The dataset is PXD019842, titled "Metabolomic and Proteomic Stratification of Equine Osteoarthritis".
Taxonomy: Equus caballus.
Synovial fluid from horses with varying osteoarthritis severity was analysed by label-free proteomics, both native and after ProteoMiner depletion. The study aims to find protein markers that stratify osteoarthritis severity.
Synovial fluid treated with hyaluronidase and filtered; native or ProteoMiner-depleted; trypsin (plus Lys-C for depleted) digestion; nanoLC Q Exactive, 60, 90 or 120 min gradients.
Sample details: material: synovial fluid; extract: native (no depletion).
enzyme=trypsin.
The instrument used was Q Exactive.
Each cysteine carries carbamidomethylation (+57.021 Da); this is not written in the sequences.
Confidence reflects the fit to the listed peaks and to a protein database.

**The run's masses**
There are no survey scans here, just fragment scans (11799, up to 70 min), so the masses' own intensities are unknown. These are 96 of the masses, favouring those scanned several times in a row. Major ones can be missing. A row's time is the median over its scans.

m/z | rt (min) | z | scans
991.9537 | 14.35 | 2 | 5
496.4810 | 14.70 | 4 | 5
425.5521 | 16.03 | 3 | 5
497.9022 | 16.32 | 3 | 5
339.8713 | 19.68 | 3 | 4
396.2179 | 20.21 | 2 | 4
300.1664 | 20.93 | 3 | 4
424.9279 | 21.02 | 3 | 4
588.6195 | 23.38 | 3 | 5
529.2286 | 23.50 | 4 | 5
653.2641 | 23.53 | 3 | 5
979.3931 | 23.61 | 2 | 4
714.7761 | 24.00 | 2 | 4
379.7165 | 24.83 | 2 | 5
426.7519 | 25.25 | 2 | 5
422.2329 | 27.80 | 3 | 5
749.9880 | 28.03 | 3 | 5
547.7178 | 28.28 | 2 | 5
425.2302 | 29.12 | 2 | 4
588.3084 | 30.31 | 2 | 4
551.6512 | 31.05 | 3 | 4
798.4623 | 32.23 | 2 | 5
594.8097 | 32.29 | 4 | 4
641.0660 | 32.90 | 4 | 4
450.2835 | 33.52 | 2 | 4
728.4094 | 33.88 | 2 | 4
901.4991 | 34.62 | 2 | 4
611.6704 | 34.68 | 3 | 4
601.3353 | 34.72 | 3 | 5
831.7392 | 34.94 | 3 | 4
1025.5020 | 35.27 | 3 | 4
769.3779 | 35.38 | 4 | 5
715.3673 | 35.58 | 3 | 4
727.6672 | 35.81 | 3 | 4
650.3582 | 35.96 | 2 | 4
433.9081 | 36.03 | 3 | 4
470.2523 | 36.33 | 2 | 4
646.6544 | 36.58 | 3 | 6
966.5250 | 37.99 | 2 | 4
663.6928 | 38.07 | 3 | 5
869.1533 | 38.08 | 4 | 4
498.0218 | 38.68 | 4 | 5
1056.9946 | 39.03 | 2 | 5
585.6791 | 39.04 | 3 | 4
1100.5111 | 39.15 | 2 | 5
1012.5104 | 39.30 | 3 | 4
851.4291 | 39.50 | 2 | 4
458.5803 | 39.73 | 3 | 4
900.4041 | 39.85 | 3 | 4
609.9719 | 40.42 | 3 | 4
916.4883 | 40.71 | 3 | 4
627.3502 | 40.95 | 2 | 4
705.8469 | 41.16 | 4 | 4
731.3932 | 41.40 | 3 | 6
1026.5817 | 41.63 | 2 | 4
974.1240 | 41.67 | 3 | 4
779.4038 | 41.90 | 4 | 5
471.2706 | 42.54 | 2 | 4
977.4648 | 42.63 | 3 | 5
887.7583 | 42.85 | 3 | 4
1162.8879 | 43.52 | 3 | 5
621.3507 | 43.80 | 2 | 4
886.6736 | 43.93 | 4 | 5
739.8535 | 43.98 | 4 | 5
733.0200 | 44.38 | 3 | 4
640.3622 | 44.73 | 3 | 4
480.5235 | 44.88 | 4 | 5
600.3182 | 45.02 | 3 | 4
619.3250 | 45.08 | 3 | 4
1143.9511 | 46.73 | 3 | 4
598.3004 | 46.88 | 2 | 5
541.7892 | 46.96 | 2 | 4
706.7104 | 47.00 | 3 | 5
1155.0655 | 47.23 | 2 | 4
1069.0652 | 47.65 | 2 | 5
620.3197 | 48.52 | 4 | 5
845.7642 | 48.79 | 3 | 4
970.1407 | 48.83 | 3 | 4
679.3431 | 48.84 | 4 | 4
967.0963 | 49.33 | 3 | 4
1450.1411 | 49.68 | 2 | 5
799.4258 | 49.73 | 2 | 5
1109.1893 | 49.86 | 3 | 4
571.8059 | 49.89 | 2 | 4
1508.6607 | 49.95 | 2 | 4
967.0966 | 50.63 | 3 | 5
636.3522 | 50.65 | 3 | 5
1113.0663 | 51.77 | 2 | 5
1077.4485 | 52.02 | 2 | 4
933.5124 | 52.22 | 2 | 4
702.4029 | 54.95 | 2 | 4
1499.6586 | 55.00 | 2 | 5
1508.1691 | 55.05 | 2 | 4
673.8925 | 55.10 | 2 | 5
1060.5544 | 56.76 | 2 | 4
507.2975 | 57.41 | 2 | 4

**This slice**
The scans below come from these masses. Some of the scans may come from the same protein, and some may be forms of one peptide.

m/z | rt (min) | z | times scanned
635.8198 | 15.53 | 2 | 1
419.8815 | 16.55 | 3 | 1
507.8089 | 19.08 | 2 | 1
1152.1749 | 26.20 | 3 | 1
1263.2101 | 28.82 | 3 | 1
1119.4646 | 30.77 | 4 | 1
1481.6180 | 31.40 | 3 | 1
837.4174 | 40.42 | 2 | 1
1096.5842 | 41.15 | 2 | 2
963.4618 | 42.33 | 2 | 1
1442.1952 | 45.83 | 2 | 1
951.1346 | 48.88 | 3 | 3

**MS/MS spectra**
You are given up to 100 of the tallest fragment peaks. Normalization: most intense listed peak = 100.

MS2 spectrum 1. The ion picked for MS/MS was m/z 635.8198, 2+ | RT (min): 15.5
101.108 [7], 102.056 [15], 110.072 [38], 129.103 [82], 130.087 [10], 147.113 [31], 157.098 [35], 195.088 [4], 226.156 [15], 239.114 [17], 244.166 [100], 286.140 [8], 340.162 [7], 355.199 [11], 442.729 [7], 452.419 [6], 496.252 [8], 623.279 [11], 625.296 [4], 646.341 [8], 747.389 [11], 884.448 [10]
Assignment: GVETHTATTEPK (99%)
Source protein: Immunoglobulin heavy constant mu (IGHM, H9GZQ9)
Labelled peaks: [(101.108, "imm. K"), (102.056, "imm. E"), (110.072, "imm. H"), (129.103, "a2"), (130.087, "y1-NH3"), (147.113, "y1"), (157.098, "b2"), (226.156, "y2-H2O"), (239.114, "internal TH"), (244.166, "y2"), (286.140, "b3"), (340.162, "internal THT"), (355.199, "y3-H2O"), (442.729, "y8 2+"), (625.296, "b6"), (646.341, "y6"), (747.389, "y7"), (884.448, "y8")]

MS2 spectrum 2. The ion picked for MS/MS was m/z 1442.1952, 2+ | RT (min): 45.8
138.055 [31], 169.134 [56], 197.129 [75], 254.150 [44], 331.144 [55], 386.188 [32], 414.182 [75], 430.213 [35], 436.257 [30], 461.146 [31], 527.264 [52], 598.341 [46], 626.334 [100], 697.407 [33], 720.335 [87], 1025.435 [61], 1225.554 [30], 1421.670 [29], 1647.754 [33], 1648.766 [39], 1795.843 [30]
Assignment: VPVGCLVSNYFPEPVTVSW(diox)NCDALK (40%); or other (60%)
Source protein: Immunoglobulin heavy constant mu (IGHM, H9GZQ9), if the peptide is right
Labelled peaks: [(169.134, "a2"), (197.129, "b2"), (254.150, "internal PVG"), (331.144, "internal GCL"), (414.182, "internal PVGC"), (430.213, "internal VGCL"), (461.146, "internal NCDA"), (527.264, "internal PVGCL"), (598.341, "a6"), (626.334, "b6"), (720.335, "y6"), (1025.435, "y8"), (1225.554, "y10"), (1421.670, "y12")]

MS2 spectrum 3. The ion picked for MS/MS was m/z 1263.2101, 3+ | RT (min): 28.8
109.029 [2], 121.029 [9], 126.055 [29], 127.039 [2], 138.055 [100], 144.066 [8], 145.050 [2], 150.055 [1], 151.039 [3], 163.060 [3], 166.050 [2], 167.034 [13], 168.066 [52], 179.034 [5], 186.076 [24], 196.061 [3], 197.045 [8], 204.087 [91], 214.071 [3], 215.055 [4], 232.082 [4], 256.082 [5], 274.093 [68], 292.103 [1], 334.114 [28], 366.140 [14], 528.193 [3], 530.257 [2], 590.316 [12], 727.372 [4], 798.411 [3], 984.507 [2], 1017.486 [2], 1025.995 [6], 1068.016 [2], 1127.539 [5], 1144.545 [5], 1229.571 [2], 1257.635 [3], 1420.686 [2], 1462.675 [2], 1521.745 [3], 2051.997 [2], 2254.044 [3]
Assignment: SSLNQTYICSVAHPASSTK with an N-glycan of about 1737 Da, composition not settled (90%)
Source protein: Immunoglobulin heavy constant mu (IGHM, H9GZQ9)
Labelled peaks: [(138.055, "ox HexNAc fragment"), (144.066, "ox HexNAc fragment"), (168.066, "ox HexNAc-2H2O"), (186.076, "ox HexNAc-H2O"), (204.087, "ox HexNAc"), (366.140, "ox HexHexNAc"), (528.193, "ox Hex2HexNAc"), (530.257, "b5"), (590.316, "y6"), (727.372, "y7"), (798.411, "y8"), (984.507, "y10"), (1025.995, "Y0 2+"), (1127.539, "Y1 2+"), (1144.545, "y11"), (1257.635, "y12"), (1420.686, "y13"), (1521.745, "y14"), (2254.044, "Y1")]

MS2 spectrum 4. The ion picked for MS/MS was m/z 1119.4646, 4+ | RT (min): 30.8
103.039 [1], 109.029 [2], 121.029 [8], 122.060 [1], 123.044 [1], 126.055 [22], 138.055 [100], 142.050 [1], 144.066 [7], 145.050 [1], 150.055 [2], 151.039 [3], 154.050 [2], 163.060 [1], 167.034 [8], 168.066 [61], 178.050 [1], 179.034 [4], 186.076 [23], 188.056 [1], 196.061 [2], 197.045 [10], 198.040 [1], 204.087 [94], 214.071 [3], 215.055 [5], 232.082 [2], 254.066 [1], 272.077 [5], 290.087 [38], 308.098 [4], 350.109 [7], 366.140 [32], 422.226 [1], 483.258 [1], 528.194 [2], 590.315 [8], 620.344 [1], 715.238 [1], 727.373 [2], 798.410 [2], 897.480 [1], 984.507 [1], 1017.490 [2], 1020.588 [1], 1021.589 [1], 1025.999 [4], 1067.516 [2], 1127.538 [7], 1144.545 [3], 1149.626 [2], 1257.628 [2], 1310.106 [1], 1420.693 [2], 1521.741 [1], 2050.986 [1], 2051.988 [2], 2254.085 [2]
Assignment: SSLNQTYICSVAHPASSTK carrying about 2424 Da of N-glycan of unsettled composition (90%)
Source protein: Immunoglobulin heavy constant mu (IGHM, H9GZQ9)
Labelled peaks: [(138.055, "ox HexNAc fragment"), (144.066, "ox HexNAc fragment"), (168.066, "ox HexNAc-2H2O"), (186.076, "ox HexNAc-H2O"), (204.087, "ox HexNAc"), (290.087, "ox NeuGc-H2O"), (308.098, "ox NeuGc"), (366.140, "ox HexHexNAc"), (422.226, "y4"), (528.194, "ox Hex2HexNAc"), (590.315, "y6"), (727.373, "y7"), (798.410, "y8"), (897.480, "y9"), (984.507, "y10"), (1025.999, "Y0 2+"), (1127.538, "Y1 2+"), (1144.545, "y11"), (1257.628, "y12"), (1310.106, "Y3 2+"), (1420.693, "y13"), (1521.741, "y14"), (2050.986, "Y0"), (2051.988, "Y0 M+1"), (2254.085, "Y1")]

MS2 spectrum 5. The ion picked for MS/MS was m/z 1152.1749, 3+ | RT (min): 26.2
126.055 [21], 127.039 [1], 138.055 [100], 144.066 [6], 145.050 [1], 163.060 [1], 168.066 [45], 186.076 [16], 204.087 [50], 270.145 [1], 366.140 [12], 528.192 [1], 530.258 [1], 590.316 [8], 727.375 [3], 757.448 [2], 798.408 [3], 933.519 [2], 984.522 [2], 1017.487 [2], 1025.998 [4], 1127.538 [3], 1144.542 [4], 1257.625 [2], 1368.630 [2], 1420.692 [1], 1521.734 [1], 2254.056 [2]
Assignment: SSLNQTYICSVAHPASSTK, glycosylated (about 1404 Da of glycan, composition uncertain) (90%)
Source protein: Immunoglobulin heavy constant mu (IGHM, H9GZQ9)
Labelled peaks: [(138.055, "ox HexNAc fragment"), (144.066, "ox HexNAc fragment"), (168.066, "ox HexNAc-2H2O"), (186.076, "ox HexNAc-H2O"), (204.087, "ox HexNAc"), (270.145, "b3-H2O"), (366.140, "ox HexHexNAc"), (528.192, "ox Hex2HexNAc"), (530.258, "b5"), (590.316, "y6"), (727.375, "y7"), (798.408, "y8"), (984.522, "y10"), (1025.998, "Y0 2+"), (1127.538, "Y1 2+"), (1144.542, "y11"), (1257.625, "y12"), (1420.692, "y13"), (1521.734, "y14"), (2254.056, "Y1")]

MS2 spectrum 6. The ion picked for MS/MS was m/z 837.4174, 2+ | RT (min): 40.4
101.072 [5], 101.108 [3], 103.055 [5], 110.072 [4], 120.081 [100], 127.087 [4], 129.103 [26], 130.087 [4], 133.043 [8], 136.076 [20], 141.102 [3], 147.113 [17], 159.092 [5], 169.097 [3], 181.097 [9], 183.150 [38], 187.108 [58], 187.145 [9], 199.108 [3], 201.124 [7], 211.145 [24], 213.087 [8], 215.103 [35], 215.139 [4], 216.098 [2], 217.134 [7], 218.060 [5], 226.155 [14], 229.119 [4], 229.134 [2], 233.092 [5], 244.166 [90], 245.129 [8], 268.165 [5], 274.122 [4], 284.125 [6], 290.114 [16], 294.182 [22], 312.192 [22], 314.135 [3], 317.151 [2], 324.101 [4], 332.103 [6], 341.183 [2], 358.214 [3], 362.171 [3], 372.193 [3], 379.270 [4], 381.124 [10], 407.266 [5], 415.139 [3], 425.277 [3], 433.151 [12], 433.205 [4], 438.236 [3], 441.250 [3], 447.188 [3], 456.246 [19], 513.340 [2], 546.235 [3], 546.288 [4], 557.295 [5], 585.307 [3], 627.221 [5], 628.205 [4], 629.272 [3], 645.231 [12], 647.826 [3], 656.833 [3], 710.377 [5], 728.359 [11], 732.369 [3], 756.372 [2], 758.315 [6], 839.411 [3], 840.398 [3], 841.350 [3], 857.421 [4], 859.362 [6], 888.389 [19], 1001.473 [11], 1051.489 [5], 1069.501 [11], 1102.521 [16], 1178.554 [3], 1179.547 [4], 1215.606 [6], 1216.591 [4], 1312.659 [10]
Assignment: DVFPLTICGNTPDPK (99%)
Source protein: Immunoglobulin heavy constant mu (IGHM, H9GZQ9)
Labelled peaks: [(101.108, "imm. K"), (120.081, "imm. F"), (129.103, "y1-H2O"), (130.087, "y1-NH3"), (133.043, "imm. C(cam)"), (147.113, "y1"), (181.097, "internal TP-H2O"), (183.150, "internal PL-CO"), (187.108, "a2"), (187.145, "internal LT-CO"), (199.108, "internal TP"), (211.145, "internal PL"), (213.087, "internal PD"), (215.103, "b2"), (215.139, "internal LT"), (216.098, "internal NT"), (217.134, "internal FP-CO"), (218.060, "internal CG"), (226.155, "y2-H2O"), (244.166, "y2"), (245.129, "internal FP"), (274.122, "internal IC"), (294.182, "internal PLT-H2O"), (312.192, "internal PLT"), (314.135, "internal TPD"), (332.103, "internal CGN"), (341.183, "y3-H2O"), (358.214, "internal FPL"), (362.171, "b3"), (425.277, "internal PLTI"), (433.151, "internal CGNT"), (438.236, "y4-H2O"), (456.246, "y4"), (557.295, "y5"), (585.307, "internal PLTIC"), (647.826, "y12-H2O 2+"), (656.833, "y12 2+"), (728.359, "y7"), (888.389, "y8"), (1001.473, "y9"), (1102.521, "y10"), (1215.606, "y11"), (1312.659, "y12")]

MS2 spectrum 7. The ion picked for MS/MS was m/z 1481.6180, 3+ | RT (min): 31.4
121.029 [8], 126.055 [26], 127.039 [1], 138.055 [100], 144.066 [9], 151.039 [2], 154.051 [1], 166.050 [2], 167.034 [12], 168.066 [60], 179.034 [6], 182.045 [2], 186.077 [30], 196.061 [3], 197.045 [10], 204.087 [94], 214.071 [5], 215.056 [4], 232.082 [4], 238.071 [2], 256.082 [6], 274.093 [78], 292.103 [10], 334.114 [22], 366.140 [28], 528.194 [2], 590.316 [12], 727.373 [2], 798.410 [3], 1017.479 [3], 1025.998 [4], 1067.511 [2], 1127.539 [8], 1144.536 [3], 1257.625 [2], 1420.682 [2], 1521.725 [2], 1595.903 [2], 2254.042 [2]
Assignment: SSLNQTYICSVAHPASSTK plus an N-glycan near 2392 Da; its composition is open (90%)
Source protein: Immunoglobulin heavy constant mu (IGHM, H9GZQ9)
Labelled peaks: [(138.055, "ox HexNAc fragment"), (144.066, "ox HexNAc fragment"), (168.066, "ox HexNAc-2H2O"), (186.077, "ox HexNAc-H2O"), (204.087, "ox HexNAc"), (274.093, "ox NeuAc-H2O"), (292.103, "ox NeuAc"), (366.140, "ox HexHexNAc"), (528.194, "ox Hex2HexNAc"), (590.316, "y6"), (727.373, "y7"), (798.410, "y8"), (1025.998, "Y0 2+"), (1127.539, "Y1 2+"), (1144.536, "y11"), (1257.625, "y12"), (1420.682, "y13"), (1521.725, "y14"), (2254.042, "Y1")]

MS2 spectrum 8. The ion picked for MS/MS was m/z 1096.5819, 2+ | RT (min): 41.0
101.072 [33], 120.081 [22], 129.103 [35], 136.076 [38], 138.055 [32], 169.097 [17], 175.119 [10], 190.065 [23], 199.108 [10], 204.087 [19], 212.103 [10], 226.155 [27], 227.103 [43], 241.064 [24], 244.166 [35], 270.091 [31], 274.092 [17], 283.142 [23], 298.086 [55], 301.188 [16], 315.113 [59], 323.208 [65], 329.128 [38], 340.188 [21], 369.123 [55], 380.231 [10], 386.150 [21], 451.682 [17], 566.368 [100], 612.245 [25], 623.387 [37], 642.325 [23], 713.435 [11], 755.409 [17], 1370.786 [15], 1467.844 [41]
Assignment: unidentified

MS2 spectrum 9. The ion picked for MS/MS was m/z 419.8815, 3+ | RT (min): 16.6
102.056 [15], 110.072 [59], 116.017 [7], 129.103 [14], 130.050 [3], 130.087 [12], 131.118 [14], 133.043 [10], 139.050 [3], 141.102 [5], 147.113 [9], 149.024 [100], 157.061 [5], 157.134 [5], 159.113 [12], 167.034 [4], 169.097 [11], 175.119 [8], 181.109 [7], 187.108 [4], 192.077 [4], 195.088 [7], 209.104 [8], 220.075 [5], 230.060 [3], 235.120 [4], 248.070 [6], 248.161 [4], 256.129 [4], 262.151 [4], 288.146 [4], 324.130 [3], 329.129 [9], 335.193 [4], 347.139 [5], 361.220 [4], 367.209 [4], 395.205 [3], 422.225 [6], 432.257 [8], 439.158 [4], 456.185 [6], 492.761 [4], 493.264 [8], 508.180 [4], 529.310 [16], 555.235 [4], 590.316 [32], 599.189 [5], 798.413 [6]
Assignment: ICSVAHPASSTK (99%)
Source protein: Immunoglobulin heavy constant mu (IGHM, H9GZQ9)
Labelled peaks: [(110.072, "imm. H"), (129.103, "y1-H2O"), (130.087, "y1-NH3"), (133.043, "imm. C(cam)"), (147.113, "y1"), (248.161, "y2"), (256.129, "internal PAS"), (329.129, "internal CSV-H2O"), (335.193, "y3"), (347.139, "internal CSV"), (395.205, "internal SVAH"), (422.225, "y4"), (492.761, "y10 2+"), (493.264, "y5"), (590.316, "y6"), (798.413, "y8")]

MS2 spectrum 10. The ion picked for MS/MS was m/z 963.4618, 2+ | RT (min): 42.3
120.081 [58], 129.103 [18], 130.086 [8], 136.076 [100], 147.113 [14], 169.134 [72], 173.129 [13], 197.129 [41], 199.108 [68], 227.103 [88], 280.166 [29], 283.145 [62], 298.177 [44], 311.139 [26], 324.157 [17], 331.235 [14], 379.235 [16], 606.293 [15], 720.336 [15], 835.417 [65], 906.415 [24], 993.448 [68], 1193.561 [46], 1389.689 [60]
Assignment: YFPEPVTVSWNCDALK (99%)
Source protein: Immunoglobulin heavy constant mu (IGHM, H9GZQ9)
Labelled peaks: [(120.081, "imm. F"), (129.103, "y1-H2O"), (130.086, "y1-NH3"), (136.076, "imm. Y"), (147.113, "y1"), (169.134, "internal PV-CO"), (197.129, "internal PV"), (199.108, "internal PE-CO"), (227.103, "internal PE"), (280.166, "internal PVT-H2O"), (283.145, "a2"), (298.177, "internal PVT"), (311.139, "b2"), (324.157, "internal PEP"), (331.235, "y3"), (606.293, "y5"), (720.336, "y6"), (906.415, "y7"), (993.448, "y8"), (1193.561, "y10"), (1389.689, "y12")]

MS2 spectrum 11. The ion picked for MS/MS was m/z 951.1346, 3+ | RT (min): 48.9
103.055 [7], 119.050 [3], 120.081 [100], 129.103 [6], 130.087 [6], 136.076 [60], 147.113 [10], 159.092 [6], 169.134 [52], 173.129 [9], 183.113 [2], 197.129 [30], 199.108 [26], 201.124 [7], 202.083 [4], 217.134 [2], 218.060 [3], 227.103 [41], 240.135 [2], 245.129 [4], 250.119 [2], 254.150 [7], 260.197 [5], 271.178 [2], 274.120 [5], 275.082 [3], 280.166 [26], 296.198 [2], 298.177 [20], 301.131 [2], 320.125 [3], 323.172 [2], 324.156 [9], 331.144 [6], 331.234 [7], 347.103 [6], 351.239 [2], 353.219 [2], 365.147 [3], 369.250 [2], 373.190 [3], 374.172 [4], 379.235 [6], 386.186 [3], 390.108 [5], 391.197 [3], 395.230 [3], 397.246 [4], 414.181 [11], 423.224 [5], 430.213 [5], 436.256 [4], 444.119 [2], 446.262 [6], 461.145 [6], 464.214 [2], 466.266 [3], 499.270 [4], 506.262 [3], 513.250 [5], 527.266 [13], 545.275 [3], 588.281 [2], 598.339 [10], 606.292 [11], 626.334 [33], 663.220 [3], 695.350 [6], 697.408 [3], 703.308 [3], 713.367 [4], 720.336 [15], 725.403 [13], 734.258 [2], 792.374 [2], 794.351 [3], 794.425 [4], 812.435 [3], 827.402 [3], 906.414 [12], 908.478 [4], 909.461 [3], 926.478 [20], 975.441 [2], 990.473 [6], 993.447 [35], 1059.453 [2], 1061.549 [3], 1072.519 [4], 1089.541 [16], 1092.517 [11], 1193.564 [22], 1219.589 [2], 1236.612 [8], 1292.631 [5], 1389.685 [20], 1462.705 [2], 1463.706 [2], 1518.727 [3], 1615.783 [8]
Compared with scan 10, the neutral mass is about 925.47 Da heavier. Shared peaks include that scan's y1, y3, y5, y6, y7, y8, y10 and y12. Shifted by that mass: scan 10's b2 to 1236.612 (b11 here).
Assignment: VPVGCLVSNYFPEPVTVSWNCDALK (99%)
Source protein: Immunoglobulin heavy constant mu (IGHM, H9GZQ9)
Labelled peaks: [(120.081, "imm. F"), (129.103, "y1-H2O"), (130.087, "y1-NH3"), (136.076, "imm. Y"), (147.113, "y1"), (159.092, "imm. W"), (169.134, "a2"), (173.129, "internal VT-CO"), (183.113, "internal VT-H2O"), (197.129, "b2"), (199.108, "internal PE-CO"), (201.124, "internal VT"), (202.083, "internal SN"), (217.134, "internal FP-CO"), (218.060, "internal GC"), (227.103, "internal PE"), (245.129, "internal FP"), (254.150, "internal PVG"), (260.197, "y2"), (274.120, "internal SW"), (275.082, "internal NC"), (280.166, "internal PVT-H2O"), (296.198, "b3"), (298.177, "internal PVT"), (301.131, "internal WN"), (324.156, "internal PEP"), (331.144, "internal GCL"), (331.234, "y3"), (347.103, "internal CDA"), (353.219, "b4"), (365.147, "internal SNY"), (373.190, "internal CLV"), (374.172, "internal FPE"), (390.108, "internal NCD"), (397.246, "internal PVTV"), (414.181, "internal PVGC"), (423.224, "internal PEPV"), (430.213, "internal VGCL"), (446.262, "y4"), (461.145, "internal NCDA"), (464.214, "internal VSNY"), (513.250, "b5"), (527.266, "internal PVGCL"), (588.281, "y5-H2O"), (598.339, "a6"), (606.292, "y5"), (626.334, "b6"), (695.350, "y12 2+"), (697.408, "a7"), (703.308, "y6-NH3"), (720.336, "y6"), (725.403, "b7"), (794.425, "b8-H2O"), (812.435, "b8"), (906.414, "y7"), (926.478, "b9"), (975.441, "y8-H2O"), (993.447, "y8"), (1061.549, "a10"), (1072.519, "b10-NH3"), (1089.541, "b10"), (1092.517, "y9"), (1193.564, "y10"), (1219.589, "b11-NH3"), (1236.612, "b11"), (1292.631, "y11"), (1389.685, "y12"), (1462.705, "b13"), (1463.706, "b13 M+1"), (1518.727, "y13"), (1615.783, "y14")]

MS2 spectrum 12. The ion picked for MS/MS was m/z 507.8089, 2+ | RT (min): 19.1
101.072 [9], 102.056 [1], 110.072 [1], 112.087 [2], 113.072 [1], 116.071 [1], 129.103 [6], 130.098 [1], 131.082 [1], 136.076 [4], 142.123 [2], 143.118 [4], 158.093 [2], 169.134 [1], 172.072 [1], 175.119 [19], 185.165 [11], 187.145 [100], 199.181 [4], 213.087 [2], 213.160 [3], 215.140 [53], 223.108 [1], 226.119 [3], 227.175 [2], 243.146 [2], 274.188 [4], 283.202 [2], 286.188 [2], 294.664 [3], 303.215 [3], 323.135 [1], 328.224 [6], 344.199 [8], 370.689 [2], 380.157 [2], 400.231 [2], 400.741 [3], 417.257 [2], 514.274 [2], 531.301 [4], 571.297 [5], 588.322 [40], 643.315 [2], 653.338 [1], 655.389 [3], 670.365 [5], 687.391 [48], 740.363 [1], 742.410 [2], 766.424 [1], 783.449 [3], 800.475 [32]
Assignment: TIIDQRIR (75%); or other (25%)
Source protein: T-complex 11 (F7E3N7), if the peptide is right
Labelled peaks: [(101.072, "imm. Q"), (112.087, "imm. R-NH3"), (158.093, "y1-NH3"), (175.119, "y1"), (187.145, "a2"), (199.181, "internal II-CO"), (215.140, "b2"), (227.175, "internal II"), (328.224, "b3"), (344.199, "y5 2+"), (400.741, "y6 2+"), (670.365, "y5-NH3"), (687.391, "y5"), (783.449, "y6-NH3"), (800.475, "y6")]

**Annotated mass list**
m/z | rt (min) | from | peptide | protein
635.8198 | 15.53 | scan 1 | GVETHTATTEPK | IGHM
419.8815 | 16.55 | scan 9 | ICSVAHPASSTK | IGHM
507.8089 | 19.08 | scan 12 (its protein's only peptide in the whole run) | TIIDQRIR (uncertain) | T-complex 11 (F7E3N7), if the peptide is right (rests on one peptide)
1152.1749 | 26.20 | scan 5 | SSLNQTYICSVAHPASSTK with an N-glycan of about 1404 Da, composition not settled | IGHM
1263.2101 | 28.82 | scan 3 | SSLNQTYICSVAHPASSTK, glycosylated (about 1737 Da of glycan, composition uncertain) | IGHM
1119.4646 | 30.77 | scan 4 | SSLNQTYICSVAHPASSTK with an N-glycan of about 2424 Da, composition not settled | IGHM
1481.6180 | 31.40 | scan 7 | SSLNQTYICSVAHPASSTK carrying about 2392 Da of N-glycan of unsettled composition | IGHM
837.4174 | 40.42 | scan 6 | DVFPLTICGNTPDPK | IGHM
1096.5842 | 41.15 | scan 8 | not assigned | -
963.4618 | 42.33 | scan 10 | YFPEPVTVSWNCDALK | IGHM
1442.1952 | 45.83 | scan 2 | VPVGCLVSNYFPEPVTVSW(diox)NCDALK (only a guess) | IGHM, if the peptide is right
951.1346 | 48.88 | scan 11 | VPVGCLVSNYFPEPVTVSWNCDALK | IGHM

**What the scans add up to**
- Scans 1, 3, 4, 5, 6, 7, 9, 10 and 11: 6 peptides of Immunoglobulin heavy constant mu (IGHM, H9GZQ9). These scans cover residues 137-176, 203-221 and 288-299 of its 525 residues. Scan 2 may belong here too.